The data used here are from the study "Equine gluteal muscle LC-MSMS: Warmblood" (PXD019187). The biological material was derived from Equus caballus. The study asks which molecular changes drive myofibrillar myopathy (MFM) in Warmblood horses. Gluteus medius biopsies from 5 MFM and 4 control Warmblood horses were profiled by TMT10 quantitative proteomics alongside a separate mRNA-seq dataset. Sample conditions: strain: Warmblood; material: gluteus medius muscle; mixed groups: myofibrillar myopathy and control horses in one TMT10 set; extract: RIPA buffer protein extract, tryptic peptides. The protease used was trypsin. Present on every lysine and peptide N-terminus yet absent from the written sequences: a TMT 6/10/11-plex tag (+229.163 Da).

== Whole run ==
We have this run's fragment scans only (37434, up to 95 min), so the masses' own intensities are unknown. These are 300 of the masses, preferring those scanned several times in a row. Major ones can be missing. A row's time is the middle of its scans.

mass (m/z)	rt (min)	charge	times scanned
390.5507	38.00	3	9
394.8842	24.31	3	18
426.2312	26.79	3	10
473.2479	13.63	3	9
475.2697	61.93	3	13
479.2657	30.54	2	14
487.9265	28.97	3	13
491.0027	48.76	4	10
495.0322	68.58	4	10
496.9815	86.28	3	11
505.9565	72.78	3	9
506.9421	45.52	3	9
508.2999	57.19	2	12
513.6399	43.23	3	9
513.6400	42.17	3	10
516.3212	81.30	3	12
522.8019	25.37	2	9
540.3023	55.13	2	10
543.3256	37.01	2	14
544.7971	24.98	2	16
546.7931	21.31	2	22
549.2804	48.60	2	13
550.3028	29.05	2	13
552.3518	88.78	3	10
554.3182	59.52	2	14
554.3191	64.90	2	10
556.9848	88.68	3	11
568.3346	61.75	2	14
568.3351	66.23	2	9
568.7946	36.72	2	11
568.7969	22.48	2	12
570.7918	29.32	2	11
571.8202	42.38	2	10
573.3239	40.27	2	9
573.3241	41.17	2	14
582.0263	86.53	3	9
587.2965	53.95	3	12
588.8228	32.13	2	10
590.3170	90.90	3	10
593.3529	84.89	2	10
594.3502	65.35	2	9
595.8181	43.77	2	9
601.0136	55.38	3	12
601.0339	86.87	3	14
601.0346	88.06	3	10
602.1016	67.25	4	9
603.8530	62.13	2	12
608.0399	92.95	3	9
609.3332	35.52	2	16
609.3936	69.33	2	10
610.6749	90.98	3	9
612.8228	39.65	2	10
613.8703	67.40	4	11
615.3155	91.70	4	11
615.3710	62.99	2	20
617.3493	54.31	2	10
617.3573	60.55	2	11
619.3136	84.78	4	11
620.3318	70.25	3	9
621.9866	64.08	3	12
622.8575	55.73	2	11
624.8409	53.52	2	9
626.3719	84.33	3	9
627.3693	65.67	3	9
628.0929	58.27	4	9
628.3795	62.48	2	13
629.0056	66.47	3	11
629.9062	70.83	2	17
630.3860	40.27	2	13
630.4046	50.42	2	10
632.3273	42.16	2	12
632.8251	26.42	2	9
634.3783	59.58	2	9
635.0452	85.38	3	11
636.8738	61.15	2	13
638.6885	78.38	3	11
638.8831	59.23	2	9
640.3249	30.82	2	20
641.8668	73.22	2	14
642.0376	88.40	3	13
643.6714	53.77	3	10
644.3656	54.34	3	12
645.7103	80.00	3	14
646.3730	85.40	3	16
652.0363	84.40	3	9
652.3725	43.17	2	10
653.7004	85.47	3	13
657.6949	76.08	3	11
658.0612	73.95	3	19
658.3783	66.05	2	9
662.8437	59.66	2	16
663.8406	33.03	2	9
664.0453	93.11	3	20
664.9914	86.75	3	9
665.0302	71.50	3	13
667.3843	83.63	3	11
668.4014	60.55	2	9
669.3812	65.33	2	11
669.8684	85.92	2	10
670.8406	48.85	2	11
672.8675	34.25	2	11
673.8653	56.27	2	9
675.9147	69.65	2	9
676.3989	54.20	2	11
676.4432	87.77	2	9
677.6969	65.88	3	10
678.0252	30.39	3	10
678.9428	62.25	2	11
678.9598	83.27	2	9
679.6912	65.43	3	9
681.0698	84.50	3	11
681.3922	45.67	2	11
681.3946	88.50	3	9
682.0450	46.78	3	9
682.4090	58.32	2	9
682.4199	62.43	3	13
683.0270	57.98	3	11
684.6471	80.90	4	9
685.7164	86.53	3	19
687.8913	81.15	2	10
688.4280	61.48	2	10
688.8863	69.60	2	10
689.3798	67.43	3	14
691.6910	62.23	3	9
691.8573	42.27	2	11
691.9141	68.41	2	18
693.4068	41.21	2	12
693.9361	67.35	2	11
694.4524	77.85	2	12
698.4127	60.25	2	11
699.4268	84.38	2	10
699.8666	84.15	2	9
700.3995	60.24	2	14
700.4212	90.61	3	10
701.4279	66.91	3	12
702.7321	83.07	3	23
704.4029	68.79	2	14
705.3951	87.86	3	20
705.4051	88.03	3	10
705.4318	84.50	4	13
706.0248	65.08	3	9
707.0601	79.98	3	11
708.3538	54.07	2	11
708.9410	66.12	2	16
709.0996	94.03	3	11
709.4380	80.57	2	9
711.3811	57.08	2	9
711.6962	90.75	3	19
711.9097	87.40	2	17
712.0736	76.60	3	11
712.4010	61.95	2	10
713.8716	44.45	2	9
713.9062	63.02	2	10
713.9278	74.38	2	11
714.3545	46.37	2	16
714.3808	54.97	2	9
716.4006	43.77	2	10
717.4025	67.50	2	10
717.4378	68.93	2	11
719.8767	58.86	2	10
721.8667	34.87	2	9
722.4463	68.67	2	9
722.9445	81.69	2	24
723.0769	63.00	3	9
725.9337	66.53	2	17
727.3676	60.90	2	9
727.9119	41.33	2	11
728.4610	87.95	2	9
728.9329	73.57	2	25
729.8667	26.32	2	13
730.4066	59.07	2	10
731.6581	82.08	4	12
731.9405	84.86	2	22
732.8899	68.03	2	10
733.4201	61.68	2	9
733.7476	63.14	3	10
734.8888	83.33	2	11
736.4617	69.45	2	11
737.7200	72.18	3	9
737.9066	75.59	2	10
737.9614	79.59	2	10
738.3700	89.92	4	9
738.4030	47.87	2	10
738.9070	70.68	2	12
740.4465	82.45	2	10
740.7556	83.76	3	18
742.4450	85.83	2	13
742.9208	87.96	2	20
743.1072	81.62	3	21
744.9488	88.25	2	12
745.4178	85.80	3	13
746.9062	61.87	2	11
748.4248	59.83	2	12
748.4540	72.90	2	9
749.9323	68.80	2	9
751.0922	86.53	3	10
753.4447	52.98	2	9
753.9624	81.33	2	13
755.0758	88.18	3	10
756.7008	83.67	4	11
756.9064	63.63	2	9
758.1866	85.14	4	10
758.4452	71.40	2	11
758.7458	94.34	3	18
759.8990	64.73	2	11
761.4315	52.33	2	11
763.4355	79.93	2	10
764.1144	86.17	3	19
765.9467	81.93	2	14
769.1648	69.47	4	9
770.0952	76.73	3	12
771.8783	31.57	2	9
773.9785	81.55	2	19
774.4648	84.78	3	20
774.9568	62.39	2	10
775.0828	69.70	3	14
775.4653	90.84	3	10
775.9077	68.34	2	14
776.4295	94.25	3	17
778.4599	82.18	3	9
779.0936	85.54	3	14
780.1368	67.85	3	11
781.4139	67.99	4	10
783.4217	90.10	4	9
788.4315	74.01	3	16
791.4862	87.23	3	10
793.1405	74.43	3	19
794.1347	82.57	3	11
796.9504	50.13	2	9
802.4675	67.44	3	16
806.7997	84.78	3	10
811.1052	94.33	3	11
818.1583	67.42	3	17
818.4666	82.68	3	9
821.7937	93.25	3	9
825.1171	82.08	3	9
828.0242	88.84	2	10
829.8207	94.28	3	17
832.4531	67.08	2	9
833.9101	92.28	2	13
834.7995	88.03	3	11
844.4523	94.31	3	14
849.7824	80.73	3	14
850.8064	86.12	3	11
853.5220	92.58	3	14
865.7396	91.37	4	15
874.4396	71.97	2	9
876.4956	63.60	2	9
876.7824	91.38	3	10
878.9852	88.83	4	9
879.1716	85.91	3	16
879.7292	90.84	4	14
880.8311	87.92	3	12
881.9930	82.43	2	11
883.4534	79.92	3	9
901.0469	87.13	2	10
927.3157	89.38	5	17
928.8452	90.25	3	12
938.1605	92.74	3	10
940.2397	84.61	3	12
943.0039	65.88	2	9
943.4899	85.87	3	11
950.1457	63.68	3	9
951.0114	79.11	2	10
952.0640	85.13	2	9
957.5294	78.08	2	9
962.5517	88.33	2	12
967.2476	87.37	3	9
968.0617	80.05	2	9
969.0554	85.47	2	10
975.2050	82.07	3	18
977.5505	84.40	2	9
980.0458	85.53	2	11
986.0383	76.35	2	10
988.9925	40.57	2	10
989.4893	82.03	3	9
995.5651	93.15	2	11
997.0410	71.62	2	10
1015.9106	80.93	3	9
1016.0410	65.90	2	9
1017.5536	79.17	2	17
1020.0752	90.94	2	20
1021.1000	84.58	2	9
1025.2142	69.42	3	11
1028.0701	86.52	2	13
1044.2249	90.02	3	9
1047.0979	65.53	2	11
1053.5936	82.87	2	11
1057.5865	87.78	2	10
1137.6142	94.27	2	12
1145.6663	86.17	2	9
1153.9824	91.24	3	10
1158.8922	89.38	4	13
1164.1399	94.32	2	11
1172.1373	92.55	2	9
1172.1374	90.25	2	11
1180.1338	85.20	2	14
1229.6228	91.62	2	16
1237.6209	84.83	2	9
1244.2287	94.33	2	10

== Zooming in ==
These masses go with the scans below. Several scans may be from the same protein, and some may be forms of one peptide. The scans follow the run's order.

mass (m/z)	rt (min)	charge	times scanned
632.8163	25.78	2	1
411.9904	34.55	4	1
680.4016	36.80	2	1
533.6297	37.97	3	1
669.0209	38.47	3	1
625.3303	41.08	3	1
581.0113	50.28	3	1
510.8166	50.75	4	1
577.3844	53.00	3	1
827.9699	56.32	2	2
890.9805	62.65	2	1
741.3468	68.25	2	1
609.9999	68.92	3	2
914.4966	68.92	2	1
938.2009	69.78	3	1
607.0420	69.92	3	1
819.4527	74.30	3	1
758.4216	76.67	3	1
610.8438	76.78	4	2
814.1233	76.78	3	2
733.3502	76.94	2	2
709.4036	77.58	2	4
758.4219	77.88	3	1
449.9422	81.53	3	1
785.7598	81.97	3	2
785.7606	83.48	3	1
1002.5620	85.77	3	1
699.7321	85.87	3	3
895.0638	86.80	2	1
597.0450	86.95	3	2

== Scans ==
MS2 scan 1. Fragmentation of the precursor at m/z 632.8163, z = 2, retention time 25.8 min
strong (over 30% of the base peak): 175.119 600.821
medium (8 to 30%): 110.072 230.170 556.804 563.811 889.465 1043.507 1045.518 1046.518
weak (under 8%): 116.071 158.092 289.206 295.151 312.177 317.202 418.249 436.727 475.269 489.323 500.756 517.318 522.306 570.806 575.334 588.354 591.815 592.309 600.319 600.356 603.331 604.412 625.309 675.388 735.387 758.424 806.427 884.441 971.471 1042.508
Top hit: STVASMM[Oxidation]HR
Reliability: 75%
Other contenders: STVASM[Oxidation]MHR - 20%
Protein: calcium/calmodulin-dependent protein kinase (CAMK2B, A0A3Q2I7U5)
Ion assignments for the leading candidate: imm H at 110.072, y1-NH3 at 158.092, y1 at 175.119, whole tag at 230.170, a1 at 289.206, y2-NH3 at 295.151, y2 at 312.177, b1 at 317.202, b2 at 418.249, a3 at 489.323, b3 at 517.318, b4 at 588.354, prec-CH4SO 2+ at 600.821, b5 at 675.388, b6 at 806.427, y8-CH4SO at 884.441, b7-CH4SO at 889.465

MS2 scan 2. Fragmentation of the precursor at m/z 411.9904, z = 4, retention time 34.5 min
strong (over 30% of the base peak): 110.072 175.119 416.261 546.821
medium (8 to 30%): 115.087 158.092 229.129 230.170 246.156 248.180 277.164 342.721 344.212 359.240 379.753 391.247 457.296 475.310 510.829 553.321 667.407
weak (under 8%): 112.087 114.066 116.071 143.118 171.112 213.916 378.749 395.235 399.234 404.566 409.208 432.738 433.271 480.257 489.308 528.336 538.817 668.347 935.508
Top hit: GGLARPPVDHGLAR
Reliability: 99%
Protein: 2-oxoadipate dehydrogenase complex component E1 (DHTKD1, F6YFS5)
Ion assignments: imm H at 110.072, imm R-NH3 at 112.087, internal GL-CO at 143.118, y1-NH3 at 158.092, internal GL at 171.112, y1 at 175.119, y2-NH3 at 229.129, whole tag at 230.170, y2 at 246.156, y5 2+ at 277.164, b5 2+ at 342.721, b2 at 344.212, y3 at 359.240, b6 2+ at 391.247, y4-NH3 at 399.234, internal PPVD at 409.208, y4 at 416.261, y8 2+ at 432.738, b3 at 457.296, b8 2+ at 489.308, b4 at 528.336, b9 2+ at 546.821, y5 at 553.321, b5-NH3 at 667.407, y6 at 668.347

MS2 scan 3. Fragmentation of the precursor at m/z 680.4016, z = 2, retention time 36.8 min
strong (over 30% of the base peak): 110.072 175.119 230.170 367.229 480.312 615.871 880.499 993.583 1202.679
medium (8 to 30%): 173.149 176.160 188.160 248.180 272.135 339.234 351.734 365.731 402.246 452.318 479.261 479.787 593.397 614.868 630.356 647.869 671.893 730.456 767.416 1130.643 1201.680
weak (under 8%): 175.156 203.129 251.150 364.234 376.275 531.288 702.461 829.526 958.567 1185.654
Top hit: ATEVTRAARR
Reliability: 85%
Protein: Protein CCSMST1 (UQCC4, A0A9L0SUL3)
Ion assignments: y1 at 175.119, whole tag at 230.170, y6 2+ at 365.731, b2 at 402.246, b7 2+ at 479.787, b3 at 531.288, b4 at 630.356, prec-NH3 2+ at 671.893, y6 at 730.456, y7 at 829.526, b7 at 958.567, b9 at 1185.654

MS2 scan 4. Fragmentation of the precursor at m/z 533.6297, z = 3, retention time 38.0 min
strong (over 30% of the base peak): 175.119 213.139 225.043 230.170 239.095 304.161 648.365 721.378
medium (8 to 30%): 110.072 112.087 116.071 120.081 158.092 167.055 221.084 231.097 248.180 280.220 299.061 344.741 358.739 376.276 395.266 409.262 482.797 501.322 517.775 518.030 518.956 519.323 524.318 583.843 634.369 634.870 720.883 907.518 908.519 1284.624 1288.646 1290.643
Top hit: KETFTTEER
Reliability: 99%
Protein: 2-oxoadipate dehydrogenase complex component E1 (DHTKD1, F6YFS5)
Ion assignments: imm R-NH3 at 112.087, imm F at 120.081, y1-NH3 at 158.092, y1 at 175.119, whole tag at 230.170, y2 at 304.161, b2 2+ at 358.739, b3 2+ at 409.262, b4 2+ at 482.797, b5-H2O 2+ at 524.318, b6 2+ at 583.843, b7 2+ at 648.365

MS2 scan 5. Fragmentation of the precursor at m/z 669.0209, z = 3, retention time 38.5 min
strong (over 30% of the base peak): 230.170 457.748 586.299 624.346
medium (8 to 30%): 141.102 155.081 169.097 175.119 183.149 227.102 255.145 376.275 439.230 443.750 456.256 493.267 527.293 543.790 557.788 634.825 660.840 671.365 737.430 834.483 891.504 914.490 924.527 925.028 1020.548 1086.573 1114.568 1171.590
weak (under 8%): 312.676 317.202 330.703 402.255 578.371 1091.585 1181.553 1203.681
Top hit: RGSGTPEAEGPLPAPSPR
Reliability: 99%
Protein: calcium/calmodulin-dependent protein kinase (CAMK2B, A0A3Q2I7U5)
Ion assignments: internal PA-CO at 141.102, internal GP at 155.081, internal PA at 169.097, y1 at 175.119, internal PE at 227.102, whole tag at 230.170, y2-NH3 at 255.145, y6 2+ at 312.676, y4-NH3 at 439.230, y4 at 456.256, b7 2+ at 457.748, b8 2+ at 493.267, y5 at 527.293, b9 2+ at 557.788, b10 2+ at 586.299, y6 at 624.346, b11 2+ at 634.825, b5-NH3 at 671.365, y7 at 737.430, y8 at 834.483, y9 at 891.504, b7 at 914.490, y10 at 1020.548, a9 at 1086.573, y11 at 1091.585, b9 at 1114.568, b10 at 1171.590

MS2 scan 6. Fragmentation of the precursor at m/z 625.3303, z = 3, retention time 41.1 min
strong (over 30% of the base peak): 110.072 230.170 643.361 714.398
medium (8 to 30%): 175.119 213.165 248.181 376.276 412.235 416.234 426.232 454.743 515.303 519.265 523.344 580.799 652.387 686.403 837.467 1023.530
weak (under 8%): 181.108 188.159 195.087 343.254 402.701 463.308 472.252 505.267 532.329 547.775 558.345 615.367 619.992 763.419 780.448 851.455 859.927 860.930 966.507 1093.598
Top hit: ADVQAHGEGQEFK
Reliability: 99%
Protein: Inter-alpha-trypsin inhibitor heavy chain H1 (ITIH1, A0A9L0S1S1)
Ion assignments: imm H at 110.072, internal HG at 195.087, whole tag at 230.170, y1 at 376.276, b2 at 416.234, b6 2+ at 426.232, b7 2+ at 454.743, b3 at 515.303, b8 2+ at 519.265, y2 at 523.344, b9 2+ at 547.775, y8 2+ at 580.799, a4 at 615.367, b4 at 643.361, y3 at 652.387, a5 at 686.403, b5 at 714.398, y4-NH3 at 763.419, y4 at 780.448, y5 at 837.467, b6 at 851.455, y6 at 966.507, y7 at 1023.530

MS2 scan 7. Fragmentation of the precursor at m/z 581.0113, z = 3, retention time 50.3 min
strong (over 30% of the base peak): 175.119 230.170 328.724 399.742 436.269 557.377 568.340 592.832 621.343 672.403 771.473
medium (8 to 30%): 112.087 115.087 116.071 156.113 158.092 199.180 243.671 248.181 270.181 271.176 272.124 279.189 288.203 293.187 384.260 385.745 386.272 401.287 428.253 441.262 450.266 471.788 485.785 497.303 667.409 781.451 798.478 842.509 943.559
Top hit: RQAVNTAVDGVIIR
Reliability: 99%
Protein: Inter-alpha-trypsin inhibitor heavy chain H1 (ITIH1, A0A9L0S1S1)
Ion assignments: imm R-NH3 at 112.087, y1-NH3 at 158.092, y1 at 175.119, whole tag at 230.170, internal GVI at 270.181, y2-NH3 at 271.176, internal VDG at 272.124, y5 2+ at 279.189, y2 at 288.203, b3 2+ at 293.187, y3-NH3 at 384.260, b1 at 386.272, b5 2+ at 399.742, y3 at 401.287, b6-H2O 2+ at 441.262, b6 2+ at 450.266, b7 2+ at 485.785, b2-NH3 at 497.303, y5 at 557.377, b3-NH3 at 568.340, b9 2+ at 592.832, b10 2+ at 621.343, b4-NH3 at 667.409, y6 at 672.403, y7 at 771.473, b5-NH3 at 781.451, b5 at 798.478, y8 at 842.509, y9 at 943.559

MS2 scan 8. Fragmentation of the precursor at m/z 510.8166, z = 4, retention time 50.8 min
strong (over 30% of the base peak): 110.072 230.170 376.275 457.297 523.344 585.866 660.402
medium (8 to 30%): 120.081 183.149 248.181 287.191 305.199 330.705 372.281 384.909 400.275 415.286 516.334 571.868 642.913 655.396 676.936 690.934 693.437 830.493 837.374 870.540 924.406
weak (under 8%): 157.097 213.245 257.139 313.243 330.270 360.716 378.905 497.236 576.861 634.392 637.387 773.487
Top hit: GIGPTTGKPLHFK
Reliability: 99%
Protein: Peptidyl-prolyl cis-trans isomerase D (PPID, F7DFM9)
Ion assignments: imm H at 110.072, imm F at 120.081, whole tag at 230.170, b1 at 287.191, y3 2+ at 330.705, a2 at 372.281, y1 at 376.275, b2 at 400.275, internal GK at 415.286, b3 at 457.297, internal TGK at 516.334, y2 at 523.344, b8-H2O 2+ at 576.861, b8 2+ at 585.866, b9 2+ at 634.392, b5-H2O at 637.387, y7 2+ at 642.913, b5 at 655.396, y3 at 660.402, b10 2+ at 690.934, y8 2+ at 693.437, y4 at 773.487, y5 at 870.540

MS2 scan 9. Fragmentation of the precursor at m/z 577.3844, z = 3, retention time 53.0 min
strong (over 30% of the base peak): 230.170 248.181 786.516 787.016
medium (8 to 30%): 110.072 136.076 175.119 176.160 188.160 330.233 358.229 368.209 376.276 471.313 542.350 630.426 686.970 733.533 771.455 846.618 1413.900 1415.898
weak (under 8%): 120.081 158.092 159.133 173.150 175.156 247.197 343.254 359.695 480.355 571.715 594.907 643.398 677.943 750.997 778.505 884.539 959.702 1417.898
Top hit: QLATQIIKK
Reliability: 99%
Protein: Inter-alpha-trypsin inhibitor heavy chain H1 (ITIH1, A0A9L0S1S1)
Ion assignments: whole tag at 230.170, a1 at 330.233, b1 at 358.229, y1 at 376.276, b2 at 471.313, y4 2+ at 480.355, b3 at 542.350, prec-NH3 3+ at 571.715, y6 2+ at 594.907, y7 2+ at 630.426, b4 at 643.398, b8 2+ at 677.943, y8 2+ at 686.970, y2 at 733.533, b5 at 771.455, y3 at 846.618, b6 at 884.539, y4 at 959.702

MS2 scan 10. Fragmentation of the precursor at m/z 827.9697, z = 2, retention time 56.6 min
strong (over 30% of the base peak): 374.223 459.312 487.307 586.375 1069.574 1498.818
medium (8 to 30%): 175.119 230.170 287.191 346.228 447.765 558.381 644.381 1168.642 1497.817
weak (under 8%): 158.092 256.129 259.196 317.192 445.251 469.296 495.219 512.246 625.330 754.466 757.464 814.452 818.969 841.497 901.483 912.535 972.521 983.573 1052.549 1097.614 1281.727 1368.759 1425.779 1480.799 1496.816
Top hit: GSLVPASAANLQAAR
Reliability: 99%
Protein: Inter-alpha-trypsin inhibitor heavy chain H1 (ITIH1, A0A9L0S1S1)
Ion assignments: y1-NH3 at 158.092, y1 at 175.119, whole tag at 230.170, internal PAS at 256.129, a1 at 259.196, b1 at 287.191, y3 at 317.192, a2 at 346.228, b2 at 374.223, y4 at 445.251, a3 at 459.312, b3-H2O at 469.296, b3 at 487.307, internal PASAAN at 512.246, a4 at 558.381, b4 at 586.375, b6 at 754.466, y8 at 814.452, prec-H2O 2+ at 818.969, b7 at 841.497, y9 at 901.483, b8 at 912.535, y10 at 972.521, b9 at 983.573, y11-NH3 at 1052.549, y11 at 1069.574, b10 at 1097.614, y12 at 1168.642, y13 at 1281.727, y14 at 1368.759

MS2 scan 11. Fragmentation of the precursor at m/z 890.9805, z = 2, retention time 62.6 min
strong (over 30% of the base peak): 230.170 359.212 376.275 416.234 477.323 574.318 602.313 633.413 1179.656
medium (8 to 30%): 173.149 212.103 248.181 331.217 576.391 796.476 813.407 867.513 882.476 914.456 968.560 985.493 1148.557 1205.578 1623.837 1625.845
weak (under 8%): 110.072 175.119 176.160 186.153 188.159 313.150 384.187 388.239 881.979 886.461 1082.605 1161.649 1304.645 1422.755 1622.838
Top hit: EGWPNTAYGVTK
Reliability: 99%
Protein: Carbonyl reductase (NADPH) (LOC100061787, A0A3Q2IFZ6)
Ion assignments: internal PN at 212.103, whole tag at 230.170, internal PNT at 313.150, a1 at 331.217, b1 at 359.212, y1 at 376.275, internal PNTA at 384.187, a2 at 388.239, b2 at 416.234, y2 at 477.323, a3 at 574.318, y3 at 576.391, b3 at 602.313, y4 at 633.413, y5 at 796.476, b5 at 813.407, y6 at 867.513, prec-H2O 2+ at 881.979, prec-NH3 2+ at 882.476, a6 at 886.461, b6 at 914.456, y7 at 968.560, b7 at 985.493, y8 at 1082.605, b8 at 1148.557, y9-H2O at 1161.649, y9 at 1179.656, b9 at 1205.578, b10 at 1304.645, y11 at 1422.755

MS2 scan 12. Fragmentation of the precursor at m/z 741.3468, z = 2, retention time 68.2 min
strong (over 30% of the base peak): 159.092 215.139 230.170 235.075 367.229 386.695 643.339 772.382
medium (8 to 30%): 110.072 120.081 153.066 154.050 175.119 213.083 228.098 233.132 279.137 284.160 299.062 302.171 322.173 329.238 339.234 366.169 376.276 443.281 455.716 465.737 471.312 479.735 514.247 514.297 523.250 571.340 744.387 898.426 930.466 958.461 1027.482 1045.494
Top hit: HFEEWSASM[Oxidation]L
Reliability: 99%
Protein: Cytochrome c oxidase subunit 2 (MT-CO2, P48660)
Ion assignments: imm H at 110.072, imm F at 120.081, imm W at 159.092, y2-CH4SO at 215.139, whole tag at 230.170, internal SM[Oxidation] at 235.075, y2 at 279.137, y3-CH4SO at 302.171, a1 at 339.234, y3 at 366.169, b1 at 367.229, b5 2+ at 479.735, b6-H2O 2+ at 514.247, b2 at 514.297, b6 2+ at 523.250, b3 at 643.339, a4 at 744.387, b4 at 772.382, a5 at 930.466, b5 at 958.461, b6-H2O at 1027.482, b6 at 1045.494

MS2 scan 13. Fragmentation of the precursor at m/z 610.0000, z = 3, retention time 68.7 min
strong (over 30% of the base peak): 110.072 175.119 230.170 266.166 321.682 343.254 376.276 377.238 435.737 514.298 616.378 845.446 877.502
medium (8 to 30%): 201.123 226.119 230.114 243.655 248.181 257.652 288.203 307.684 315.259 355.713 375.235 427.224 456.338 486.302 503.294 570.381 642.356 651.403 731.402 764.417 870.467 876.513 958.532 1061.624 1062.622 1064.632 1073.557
Top hit: FHQLDINDLQSIR
Reliability: 99%
Protein: Carbonyl reductase (NADPH) (LOC100061787, A0A3Q2IFZ6)
Ion assignments: imm H at 110.072, y1 at 175.119, internal SI at 201.123, whole tag at 230.170, b2 2+ at 257.652, y2 at 288.203, b3 2+ at 321.682, y3 at 375.235, b1 at 377.238, b5-NH3 2+ at 427.224, b5 2+ at 435.737, a2 at 486.302, y4 at 503.294, b2 at 514.298, y5 at 616.378, b3 at 642.356, y6 at 731.402, y7 at 845.446, b5 at 870.467, y8 at 958.532, y9 at 1073.557

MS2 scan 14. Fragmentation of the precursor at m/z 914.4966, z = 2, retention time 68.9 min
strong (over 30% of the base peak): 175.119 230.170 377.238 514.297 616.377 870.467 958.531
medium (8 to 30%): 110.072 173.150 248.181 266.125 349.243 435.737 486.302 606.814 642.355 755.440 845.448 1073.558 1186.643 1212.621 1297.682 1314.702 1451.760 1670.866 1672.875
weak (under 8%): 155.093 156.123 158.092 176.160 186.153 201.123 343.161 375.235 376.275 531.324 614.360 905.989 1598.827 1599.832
Same neutral mass as scan 13, in a different charge state and at about the same time. Recurring here: scan 13's b3, b5, y1, y3, y5, y7, y8 and y9.
Top hit: FHQLDINDLQSIR
Reliability: 99%
Protein: Carbonyl reductase (NADPH) (LOC100061787, A0A3Q2IFZ6)
Ion assignments: imm H at 110.072, y1-NH3 at 158.092, y1 at 175.119, internal SI at 201.123, whole tag at 230.170, internal HQ at 266.125, internal DIN at 343.161, a1 at 349.243, y3 at 375.235, b1 at 377.238, a2 at 486.302, b2 at 514.297, b8 2+ at 606.814, a3 at 614.360, y5 at 616.377, b3 at 642.355, b4 at 755.440, y7 at 845.448, b5 at 870.467, prec-NH3 2+ at 905.989, y8 at 958.531, y9 at 1073.558, y10 at 1186.643, b8 at 1212.621, y11-NH3 at 1297.682, y11 at 1314.702, y12 at 1451.760

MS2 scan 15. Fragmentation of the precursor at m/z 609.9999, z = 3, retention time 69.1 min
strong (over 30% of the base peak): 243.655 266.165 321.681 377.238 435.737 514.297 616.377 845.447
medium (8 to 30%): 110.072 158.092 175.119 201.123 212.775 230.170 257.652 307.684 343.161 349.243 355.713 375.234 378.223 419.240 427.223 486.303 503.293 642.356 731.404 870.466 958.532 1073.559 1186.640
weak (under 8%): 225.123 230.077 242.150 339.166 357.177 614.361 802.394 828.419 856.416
Same precursor as scan 13 and at about the same time. Shared peaks include scan 13's y1, y3, y4, y5, y6, y7, y8 and y9.
Top hit: FHQLDINDLQSIR
Reliability: 99%
Protein: Carbonyl reductase (NADPH) (LOC100061787, A0A3Q2IFZ6)
Ion assignments: imm H at 110.072, y1-NH3 at 158.092, y1 at 175.119, internal SI at 201.123, internal ND at 230.077, whole tag at 230.170, internal QL at 242.150, b2 2+ at 257.652, b3 2+ at 321.681, internal DIN at 343.161, a1 at 349.243, internal QLD at 357.177, y3 at 375.234, b1 at 377.238, b4 2+ at 378.223, b5-NH3 2+ at 427.223, b5 2+ at 435.737, a2 at 486.303, y4 at 503.293, b2 at 514.297, a3 at 614.361, y5 at 616.377, b3 at 642.356, y6 at 731.404, y7-NH3 at 828.419, y7 at 845.447, b5 at 870.466, y8 at 958.532, y9 at 1073.559, y10 at 1186.640

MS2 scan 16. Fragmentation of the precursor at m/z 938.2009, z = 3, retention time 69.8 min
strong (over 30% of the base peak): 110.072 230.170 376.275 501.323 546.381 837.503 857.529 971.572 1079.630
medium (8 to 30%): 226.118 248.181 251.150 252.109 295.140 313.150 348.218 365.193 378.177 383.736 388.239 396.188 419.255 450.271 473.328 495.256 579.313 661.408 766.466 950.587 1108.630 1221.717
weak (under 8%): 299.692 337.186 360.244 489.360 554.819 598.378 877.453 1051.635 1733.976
Top hit: GTLPPAALEPQSTVIHNPVDGIK
Reliability: 99%
Protein: calcium/calmodulin-dependent protein kinase (CAMK2B, A0A3Q2I7U5)
Ion assignments: imm H at 110.072, internal PQ at 226.118, whole tag at 230.170, internal IH at 251.150, internal HN at 252.109, internal PQS-H2O at 295.140, internal PQS at 313.150, internal PPAA at 337.186, a2 at 360.244, internal IHN at 365.193, y1 at 376.275, b2 at 388.239, internal PPAAL at 450.271, a3 at 473.328, y2 at 489.360, b3 at 501.323, y3 at 546.381, y8 2+ at 554.819, internal PPAALE at 579.313, b4 at 598.378, y4 at 661.408, b6 at 766.466, b7 at 837.503, y6 at 857.529, b8 at 950.587, y7 at 971.572, a9 at 1051.635, b9 at 1079.630, y8 at 1108.630, y9 at 1221.717, y14 at 1733.976

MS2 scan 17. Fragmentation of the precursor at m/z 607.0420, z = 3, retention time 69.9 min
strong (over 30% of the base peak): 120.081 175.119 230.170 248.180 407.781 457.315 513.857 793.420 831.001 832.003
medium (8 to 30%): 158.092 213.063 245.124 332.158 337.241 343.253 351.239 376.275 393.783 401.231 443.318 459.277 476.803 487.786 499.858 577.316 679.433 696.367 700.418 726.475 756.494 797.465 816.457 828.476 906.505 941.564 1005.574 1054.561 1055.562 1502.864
Top hit: NKLVLPSFISSR
Reliability: 99%
Protein: Methanethiol oxidase (SELENBP1, F7CI32)
Ion assignments: imm F at 120.081, y1-NH3 at 158.092, y1 at 175.119, whole tag at 230.170, y2-NH3 at 245.124, y3-NH3 at 332.158, b2 2+ at 351.239, b3 2+ at 407.781, b4 2+ at 457.315, b5 2+ at 513.857, b8 2+ at 679.433, y6 at 696.367, y7 at 793.420, y8 at 906.505, y9 at 1005.574

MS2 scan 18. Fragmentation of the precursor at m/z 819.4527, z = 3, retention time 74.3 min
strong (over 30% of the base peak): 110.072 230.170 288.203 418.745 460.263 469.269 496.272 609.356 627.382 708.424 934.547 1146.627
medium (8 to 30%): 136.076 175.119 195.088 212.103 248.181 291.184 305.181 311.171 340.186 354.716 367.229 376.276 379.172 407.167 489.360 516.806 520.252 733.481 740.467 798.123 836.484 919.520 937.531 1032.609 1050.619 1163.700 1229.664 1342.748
Top hit: HEIVQTLLM[Oxidation]PDGHIPLEIR
Reliability: 99%
Protein: Methanethiol oxidase (SELENBP1, F7CI32)
Ion assignments: imm H at 110.072, y1 at 175.119, internal GH at 195.088, whole tag at 230.170, y2 at 288.203, b3 2+ at 305.181, internal PLE at 340.186, b4 2+ at 354.716, b1 at 367.229, internal PDGH at 407.167, b5 2+ at 418.745, b6-H2O 2+ at 460.263, b6 2+ at 469.269, b2 at 496.272, b7-H2O 2+ at 516.806, internal PDGHI at 520.252, b3 at 609.356, y5 at 627.382, b4 at 708.424, y6 at 740.467, prec-CH4SO 3+ at 798.123, b5 at 836.484, b6-H2O at 919.520, y8 at 934.547, b6 at 937.531, b7-H2O at 1032.609, b7 at 1050.619, y10 at 1146.627, b8 at 1163.700, y11-CH4SO at 1229.664, y12-CH4SO at 1342.748

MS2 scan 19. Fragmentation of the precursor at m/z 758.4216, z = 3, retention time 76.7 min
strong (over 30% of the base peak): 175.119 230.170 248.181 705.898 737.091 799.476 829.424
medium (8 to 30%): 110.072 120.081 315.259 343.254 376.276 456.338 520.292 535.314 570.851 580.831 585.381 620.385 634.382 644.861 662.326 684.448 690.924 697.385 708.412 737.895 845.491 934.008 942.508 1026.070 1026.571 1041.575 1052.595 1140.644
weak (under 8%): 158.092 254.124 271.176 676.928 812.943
Top hit: LLEVDNRVVLPM[Oxidation]EMTIR
Reliability: 98%
Protein: Cytochrome c oxidase subunit 2 (MT-CO2, P48660)
Ion assignments: y1-NH3 at 158.092, y1 at 175.119, whole tag at 230.170, y2-NH3 at 271.176, a1 at 315.259, b1 at 343.254, b2 at 456.338, y4 at 520.292, b7 2+ at 535.314, b3 at 585.381, b9 2+ at 634.382, b4 at 684.448, b10 2+ at 690.924, y12-CH4SO 2+ at 705.898, prec-CH4SO 3+ at 737.091, y12 2+ at 737.895, b5 at 799.476, y7-CH4SO at 829.424, b14-H2O 2+ at 934.008, y8-CH4SO at 942.508, y9-CH4SO at 1041.575, b7-NH3 at 1052.595, y10-CH4SO at 1140.644

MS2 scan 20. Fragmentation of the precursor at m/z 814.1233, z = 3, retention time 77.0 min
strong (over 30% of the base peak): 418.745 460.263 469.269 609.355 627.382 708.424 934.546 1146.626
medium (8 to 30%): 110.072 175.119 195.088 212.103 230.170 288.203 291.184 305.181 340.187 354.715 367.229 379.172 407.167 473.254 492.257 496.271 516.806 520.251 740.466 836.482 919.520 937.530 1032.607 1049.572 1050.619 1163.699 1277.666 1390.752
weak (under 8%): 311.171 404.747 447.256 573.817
Relative to scan 18, this peptide measures about 15.99 Da lighter. Shared peaks include that scan's b7, b8, y1, y2, y5, y6, y8 and y10.
Top hit: HEIVQTLLMPDGHIPLEIR
Reliability: 99%
Protein: Methanethiol oxidase (SELENBP1, F7CI32)
Ion assignments: imm H at 110.072, y1 at 175.119, internal GH at 195.088, whole tag at 230.170, y2 at 288.203, b3 2+ at 305.181, internal PLE at 340.187, b4 2+ at 354.715, b1 at 367.229, internal PDGH at 407.167, b5 2+ at 418.745, b6-H2O 2+ at 460.263, b6 2+ at 469.269, b2 at 496.271, b7-H2O 2+ at 516.806, internal PDGHI at 520.251, y10 2+ at 573.817, b3 at 609.355, y5 at 627.382, b4 at 708.424, y6 at 740.466, b5 at 836.482, b6-H2O at 919.520, y8 at 934.546, b6 at 937.530, b7-H2O at 1032.607, y9 at 1049.572, b7 at 1050.619, y10 at 1146.626, b8 at 1163.699, y11 at 1277.666, y12 at 1390.752

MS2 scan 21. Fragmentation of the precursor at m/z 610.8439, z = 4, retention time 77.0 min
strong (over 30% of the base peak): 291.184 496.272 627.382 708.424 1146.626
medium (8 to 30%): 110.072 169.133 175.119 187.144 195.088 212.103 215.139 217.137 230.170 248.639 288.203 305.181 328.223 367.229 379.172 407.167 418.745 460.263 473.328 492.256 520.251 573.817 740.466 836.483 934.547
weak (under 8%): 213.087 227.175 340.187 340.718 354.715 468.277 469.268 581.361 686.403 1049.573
The same neutral mass as scan 20, at another charge and at about the same time. Shared peaks include scan 20's y1, y2, y5, y6, y8, y9, y10 and y10 2+.
Top hit: HEIVQTLLMPDGHIPLEIR
Reliability: 99%
Protein: Methanethiol oxidase (SELENBP1, F7CI32)
Ion assignments: imm H at 110.072, y1 at 175.119, internal TL-CO at 187.144, internal GH at 195.088, internal PD at 213.087, internal TL at 215.139, internal LL at 227.175, whole tag at 230.170, b2 2+ at 248.639, y2 at 288.203, b3 2+ at 305.181, internal TLL at 328.223, internal PLE at 340.187, b4 2+ at 354.715, b1 at 367.229, internal PDGH at 407.167, b5 2+ at 418.745, b6-H2O 2+ at 460.263, a2 at 468.277, b6 2+ at 469.268, b2 at 496.272, internal PDGHI at 520.251, y10 2+ at 573.817, a3 at 581.361, y5 at 627.382, b4 at 708.424, y6 at 740.466, b5 at 836.483, y8 at 934.547, y9 at 1049.573, y10 at 1146.626

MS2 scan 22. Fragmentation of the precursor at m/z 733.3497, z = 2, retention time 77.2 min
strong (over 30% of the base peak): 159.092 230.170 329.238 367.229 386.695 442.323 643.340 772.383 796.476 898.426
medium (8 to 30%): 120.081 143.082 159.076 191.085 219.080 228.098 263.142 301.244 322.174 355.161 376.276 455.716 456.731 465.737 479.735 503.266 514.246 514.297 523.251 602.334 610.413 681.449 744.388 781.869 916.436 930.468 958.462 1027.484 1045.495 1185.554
Relative to scan 12, the neutral mass is about 15.99 Da lighter. Recurring here: scan 12's b1, b2, b3, b4, b5, b5 2+, b6 and b6 2+. Moved by the same mass: scan 12's y2 to 263.142.
Top hit: HFEEWSASML
Reliability: 99%
Protein: Cytochrome c oxidase subunit 2 (MT-CO2, P48660)
Ion assignments: imm F at 120.081, internal SA at 159.076, imm W at 159.092, internal SM-CO at 191.085, internal SM at 219.080, whole tag at 230.170, y2 at 263.142, b1 at 367.229, b5 2+ at 479.735, b6-H2O 2+ at 514.246, b2 at 514.297, b6 2+ at 523.251, b3 at 643.340, a4 at 744.388, b4 at 772.383, a5 at 930.468, b5 at 958.462, b6-H2O at 1027.484, b6 at 1045.495, b8-H2O at 1185.554

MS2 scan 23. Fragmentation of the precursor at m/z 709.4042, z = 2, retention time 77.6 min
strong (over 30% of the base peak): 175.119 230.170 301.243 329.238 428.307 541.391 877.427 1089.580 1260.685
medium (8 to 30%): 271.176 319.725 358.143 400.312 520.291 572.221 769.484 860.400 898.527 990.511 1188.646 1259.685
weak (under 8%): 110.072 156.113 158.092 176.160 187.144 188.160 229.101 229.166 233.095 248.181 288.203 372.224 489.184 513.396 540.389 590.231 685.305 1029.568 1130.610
Top hit: VVLPMEMTIR
Reliability: 99%
Protein: Cytochrome c oxidase subunit 2 (MT-CO2, P48660)
Ion assignments: y1-NH3 at 158.092, y1 at 175.119, internal PM at 229.101, whole tag at 230.170, internal MT at 233.095, y2-NH3 at 271.176, y2 at 288.203, a1 at 301.243, b1 at 329.238, internal PME at 358.143, y3-NH3 at 372.224, a2 at 400.312, b2 at 428.307, internal PMEM at 489.184, a3 at 513.396, y4 at 520.291, b3 at 541.391, internal PMEMT at 590.231, b5 at 769.484, y7-NH3 at 860.400, y7 at 877.427, b6 at 898.527, y8 at 990.511, b7 at 1029.568, y9 at 1089.580, b8 at 1130.610

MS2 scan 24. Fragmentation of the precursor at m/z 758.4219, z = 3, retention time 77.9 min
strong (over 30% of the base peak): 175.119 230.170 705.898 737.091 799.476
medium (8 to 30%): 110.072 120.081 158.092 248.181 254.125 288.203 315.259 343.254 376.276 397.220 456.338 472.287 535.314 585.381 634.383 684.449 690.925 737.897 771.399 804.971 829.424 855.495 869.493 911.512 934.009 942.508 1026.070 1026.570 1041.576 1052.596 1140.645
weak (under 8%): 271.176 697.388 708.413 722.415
Same precursor as scan 19. A modification may sit on another residue here, which would move the fragments between the two sites. Shared peaks include scan 19's b3, b4, b5, b7 2+, b9 2+, b10 2+, y1 and y12 2+.
Top hit: LLEVDNRVVLPMEM[Oxidation]TIR
Reliability: 80%
Other contenders: LLEVDNRVVLPM[Oxidation]EMTIR - 20%
Protein: Cytochrome c oxidase subunit 2 (MT-CO2, P48660)
Ion assignments for the leading candidate: y1-NH3 at 158.092, y1 at 175.119, whole tag at 230.170, y2-NH3 at 271.176, y2 at 288.203, a1 at 315.259, b1 at 343.254, b2 at 456.338, y4-CH4SO at 472.287, b7 2+ at 535.314, b3 at 585.381, b9 2+ at 634.383, b4 at 684.449, b10 2+ at 690.925, y12-CH4SO 2+ at 705.898, prec-CH4SO 3+ at 737.091, y12 2+ at 737.897, b5 at 799.476, b12 2+ at 804.971, y7-CH4SO at 829.424, b13 2+ at 869.493, b14-H2O 2+ at 934.009, y8-CH4SO at 942.508, y9-CH4SO at 1041.576, b7-NH3 at 1052.596, y10-CH4SO at 1140.645

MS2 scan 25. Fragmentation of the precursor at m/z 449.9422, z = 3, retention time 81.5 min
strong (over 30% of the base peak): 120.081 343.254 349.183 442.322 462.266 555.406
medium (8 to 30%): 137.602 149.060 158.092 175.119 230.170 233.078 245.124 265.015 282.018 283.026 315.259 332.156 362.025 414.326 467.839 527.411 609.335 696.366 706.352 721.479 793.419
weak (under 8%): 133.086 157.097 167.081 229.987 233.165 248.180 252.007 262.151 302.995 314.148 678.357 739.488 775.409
Compared with scan 17, this peptide measures about 471.30 Da lighter. Recurring here: scan 17's y1, y6 and y7.
Top hit: LVLPSFISSR
Reliability: 99%
Protein: Methanethiol oxidase (SELENBP1, F7CI32)
Ion assignments: imm F at 120.081, y1-NH3 at 158.092, y1 at 175.119, whole tag at 230.170, y2-NH3 at 245.124, y2 at 262.151, a1 at 315.259, y3-NH3 at 332.156, b1 at 343.254, y3 at 349.183, a2 at 414.326, b2 at 442.322, y4 at 462.266, a3 at 527.411, b3 at 555.406, y5 at 609.335, y6-H2O at 678.357, y6 at 696.366, b5-H2O at 721.479, b5 at 739.488, y7-H2O at 775.409, y7 at 793.419

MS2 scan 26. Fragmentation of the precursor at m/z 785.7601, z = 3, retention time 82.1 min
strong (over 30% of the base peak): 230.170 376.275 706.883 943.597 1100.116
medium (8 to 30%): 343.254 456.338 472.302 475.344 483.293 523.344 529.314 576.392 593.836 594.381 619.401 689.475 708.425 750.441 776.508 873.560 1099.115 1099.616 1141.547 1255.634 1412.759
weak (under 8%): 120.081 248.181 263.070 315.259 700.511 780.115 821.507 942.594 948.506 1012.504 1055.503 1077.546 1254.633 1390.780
Top hit: ILYMM[Oxidation]DEINNPSLTVK
Reliability: 95%
Protein: Cytochrome c oxidase subunit 2 (MT-CO2, P48660)
Ion assignments: whole tag at 230.170, a1 at 315.259, b1 at 343.254, y1 at 376.275, b2 at 456.338, y2 at 475.344, y3 at 576.392, b3 at 619.401, y4 at 689.475, b4 at 750.441, y5 at 776.508, y6 at 873.560, b6-CH4SO at 948.506, b6 at 1012.504, b7-CH4SO at 1077.546, b7 at 1141.547, b8 at 1254.633

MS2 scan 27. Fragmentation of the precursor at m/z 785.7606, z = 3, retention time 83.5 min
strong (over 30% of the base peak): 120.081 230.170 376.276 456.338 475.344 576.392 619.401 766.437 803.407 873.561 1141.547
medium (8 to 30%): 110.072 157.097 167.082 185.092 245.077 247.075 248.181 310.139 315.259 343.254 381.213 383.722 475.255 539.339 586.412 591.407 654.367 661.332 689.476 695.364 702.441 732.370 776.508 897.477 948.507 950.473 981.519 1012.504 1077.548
The same precursor as scan 26. A modification may sit on another residue here, which would move the fragments between the two sites. Shared peaks include scan 26's b6, b7, y1, y2, y3, y4, y5 and y6.
Top hit: ILYM[Oxidation]MDEINNPSLTVK
Reliability: 99%
Protein: Cytochrome c oxidase subunit 2 (MT-CO2, P48660)
Ion assignments: internal PS-CO at 157.097, internal PS-H2O at 167.082, internal PS at 185.092, whole tag at 230.170, internal DE at 245.077, internal MD at 247.075, a1 at 315.259, b1 at 343.254, y1 at 376.276, b2 at 456.338, y2 at 475.344, y3 at 576.392, a3 at 591.407, b3 at 619.401, y4 at 689.476, b4-CH4SO at 702.441, b4 at 766.437, y5 at 776.508, y6 at 873.561, b5 at 897.477, b6-CH4SO at 948.507, y14 2+ at 950.473, b6 at 1012.504, b7-CH4SO at 1077.548, b7 at 1141.547

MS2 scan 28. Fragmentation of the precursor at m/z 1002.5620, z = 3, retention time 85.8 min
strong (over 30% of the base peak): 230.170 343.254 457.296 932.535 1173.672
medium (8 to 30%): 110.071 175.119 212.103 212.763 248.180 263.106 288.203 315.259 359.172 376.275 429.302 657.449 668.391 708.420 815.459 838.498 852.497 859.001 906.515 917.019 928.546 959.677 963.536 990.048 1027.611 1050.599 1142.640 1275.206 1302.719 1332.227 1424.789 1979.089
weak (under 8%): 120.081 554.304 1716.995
Top hit: LNPNFLVDFGKEPLGPALAHEIR
Reliability: 99%
Protein: Methanethiol oxidase (SELENBP1, F7CI32)
Ion assignments: imm H at 110.071, imm F at 120.081, y1 at 175.119, internal NP at 212.103, whole tag at 230.170, internal DF at 263.106, y2 at 288.203, a1 at 315.259, b1 at 343.254, internal PNF at 359.172, a2 at 429.302, b2 at 457.296, y4 at 554.304, b4 at 668.391, b5 at 815.459, b11 2+ at 852.497, y14 2+ at 859.001, y8 at 906.515, b12 2+ at 917.019, b6 at 928.546, y15 2+ at 932.535, y9 at 963.536, y16 2+ at 990.048, b7 at 1027.611, b15 2+ at 1050.599, b8 at 1142.640, y11 at 1173.672, y21 2+ at 1275.206, y12 at 1302.719, y22 2+ at 1332.227, y14 at 1716.995, y16 at 1979.089

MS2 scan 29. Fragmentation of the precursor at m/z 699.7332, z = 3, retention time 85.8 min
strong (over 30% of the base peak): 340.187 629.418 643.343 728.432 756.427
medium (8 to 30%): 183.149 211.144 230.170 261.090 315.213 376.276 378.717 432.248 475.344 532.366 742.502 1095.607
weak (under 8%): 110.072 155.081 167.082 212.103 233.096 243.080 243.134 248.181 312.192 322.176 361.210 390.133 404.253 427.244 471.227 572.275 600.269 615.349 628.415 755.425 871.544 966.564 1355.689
Top hit: RLSAVPFLSSFFQGRR
Reliability: 60%
Other contenders: LEPPEIELDADLRK selected as M+1 - 10%
Protein: Protein tyrosine phosphatase domain-containing protein 1 (PTPDC1, A0A9L0S642), if the peptide is right
Ion assignments for the leading candidate: whole tag at 230.170, y13 2+ at 756.427

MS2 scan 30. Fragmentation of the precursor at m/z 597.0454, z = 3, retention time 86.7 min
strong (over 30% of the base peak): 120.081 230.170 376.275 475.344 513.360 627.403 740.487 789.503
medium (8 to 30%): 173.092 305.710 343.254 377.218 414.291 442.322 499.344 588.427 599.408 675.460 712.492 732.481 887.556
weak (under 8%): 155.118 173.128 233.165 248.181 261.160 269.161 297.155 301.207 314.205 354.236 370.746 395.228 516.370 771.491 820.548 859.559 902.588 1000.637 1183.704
Top hit: LVGQIFLGGSIVK
Reliability: 99%
Protein: Methanethiol oxidase (SELENBP1, F7CI32)
Ion assignments: imm F at 120.081, whole tag at 230.170, internal IF-CO at 233.165, internal IF at 261.160, b1 at 343.254, y1 at 376.275, b2 at 442.322, y2 at 475.344, b3 at 499.344, y3 at 588.427, a4 at 599.408, b4 at 627.403, y4 at 675.460, a5 at 712.492, y5 at 732.481, b5 at 740.487, y6-H2O at 771.491, y6 at 789.503, a6 at 859.559, b6 at 887.556, y7 at 902.588, b7 at 1000.637, b10-H2O at 1183.704

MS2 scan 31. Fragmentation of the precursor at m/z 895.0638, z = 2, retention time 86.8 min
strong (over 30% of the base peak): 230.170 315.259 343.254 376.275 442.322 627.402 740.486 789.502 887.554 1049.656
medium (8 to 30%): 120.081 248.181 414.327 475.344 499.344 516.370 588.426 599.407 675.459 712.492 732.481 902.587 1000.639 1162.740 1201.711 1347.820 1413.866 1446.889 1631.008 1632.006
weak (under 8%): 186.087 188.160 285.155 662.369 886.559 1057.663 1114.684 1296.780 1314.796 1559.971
Same neutral mass as scan 30, at another charge and at about the same time. Shared peaks include scan 30's b7, y1, y2, y3, y4, y5, y6 and y7.
Top hit: LVGQIFLGGSIVK
Reliability: 99%
Protein: Methanethiol oxidase (SELENBP1, F7CI32)
Ion assignments: imm F at 120.081, internal GQ at 186.087, whole tag at 230.170, internal VGQ at 285.155, a1 at 315.259, b1 at 343.254, y1 at 376.275, a2 at 414.327, b2 at 442.322, y2 at 475.344, b3 at 499.344, y3 at 588.426, a4 at 599.407, b4 at 627.402, y4 at 675.459, a5 at 712.492, y5 at 732.481, b5 at 740.486, y6 at 789.502, prec-NH3 2+ at 886.559, b6 at 887.554, y7 at 902.587, b7 at 1000.639, y8 at 1049.656, b8 at 1057.663, b9 at 1114.684, y9 at 1162.740, b10 at 1201.711, b11-H2O at 1296.780, b11 at 1314.796, y11 at 1347.820, b12 at 1413.866, y12 at 1446.889

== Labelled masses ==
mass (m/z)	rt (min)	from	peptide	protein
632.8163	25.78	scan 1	STVASMM[Oxidation]HR (site uncertain)	CAMK2B
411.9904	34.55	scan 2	GGLARPPVDHGLAR	DHTKD1
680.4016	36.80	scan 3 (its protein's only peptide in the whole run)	ATEVTRAARR	UQCC4 (rests on one peptide)
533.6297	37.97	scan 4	KETFTTEER	DHTKD1
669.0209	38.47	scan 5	RGSGTPEAEGPLPAPSPR	CAMK2B
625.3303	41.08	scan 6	ADVQAHGEGQEFK	ITIH1
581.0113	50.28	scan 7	RQAVNTAVDGVIIR	ITIH1
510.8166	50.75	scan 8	GIGPTTGKPLHFK	PPID
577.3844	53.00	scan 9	QLATQIIKK	ITIH1
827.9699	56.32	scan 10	GSLVPASAANLQAAR	ITIH1
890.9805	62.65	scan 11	EGWPNTAYGVTK	Carbonyl reductase (NADPH) (A0A3Q2IFZ6)
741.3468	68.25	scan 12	HFEEWSASM[Oxidation]L	MT-CO2
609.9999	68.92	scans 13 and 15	FHQLDINDLQSIR	Carbonyl reductase (NADPH) (A0A3Q2IFZ6)
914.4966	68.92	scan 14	FHQLDINDLQSIR	Carbonyl reductase (NADPH) (A0A3Q2IFZ6)
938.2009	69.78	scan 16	GTLPPAALEPQSTVIHNPVDGIK	CAMK2B
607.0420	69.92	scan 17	NKLVLPSFISSR	SELENBP1
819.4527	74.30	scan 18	HEIVQTLLM[Oxidation]PDGHIPLEIR	SELENBP1
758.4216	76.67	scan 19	LLEVDNRVVLPM[Oxidation]EMTIR	MT-CO2
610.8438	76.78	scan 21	HEIVQTLLMPDGHIPLEIR	SELENBP1
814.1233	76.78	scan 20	HEIVQTLLMPDGHIPLEIR	SELENBP1
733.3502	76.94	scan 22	HFEEWSASML	MT-CO2
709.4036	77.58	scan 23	VVLPMEMTIR	MT-CO2
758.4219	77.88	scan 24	LLEVDNRVVLPMEM[Oxidation]TIR (site uncertain)	MT-CO2
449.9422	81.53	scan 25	LVLPSFISSR	SELENBP1
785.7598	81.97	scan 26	ILYMM[Oxidation]DEINNPSLTVK	MT-CO2
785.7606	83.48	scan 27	ILYM[Oxidation]MDEINNPSLTVK	MT-CO2
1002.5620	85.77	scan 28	LNPNFLVDFGKEPLGPALAHEIR	SELENBP1
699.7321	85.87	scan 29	RLSAVPFLSSFFQGRR (uncertain)	PTPDC1, if the peptide is right
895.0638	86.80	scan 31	LVGQIFLGGSIVK	SELENBP1
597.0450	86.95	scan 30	LVGQIFLGGSIVK	SELENBP1

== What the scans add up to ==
- Scans 1, 5 and 16: 3 peptides of calcium/calmodulin-dependent protein kinase (CAMK2B, A0A3Q2I7U5). These scans cover residues 276-284, 370-392 and 459-476 of its 645 residues.
- Scans 2 and 4: 2 peptides of 2-oxoadipate dehydrogenase complex component E1 (DHTKD1, F6YFS5). These scans cover residues 46-59 and 156-164 of its 920 residues.
- Scans 6, 7, 9 and 10: 4 peptides of Inter-alpha-trypsin inhibitor heavy chain H1 (ITIH1, A0A9L0S1S1). These scans cover residues 40-53, 214-222, 341-355 and 524-536 of its 908 residues.
- Scans 11, 13, 14 and 15: 2 peptides of Carbonyl reductase (NADPH) (LOC100061787, A0A3Q2IFZ6). These scans cover residues 59-71 and 187-198 of its 277 residues.
- Scans 12, 19, 22, 23, 24, 26 and 27: 4 peptides of Cytochrome c oxidase subunit 2 (MT-CO2, P48660). These scans cover residues 83-98, 135-151 and 218-227 of its 227 residues.
- Scans 17, 18, 20, 21, 25, 28, 30 and 31: 5 peptides of Methanethiol oxidase (SELENBP1, F7CI32). These scans cover residues 207-218, 351-369, 460-472 and 553-575 of its 632 residues.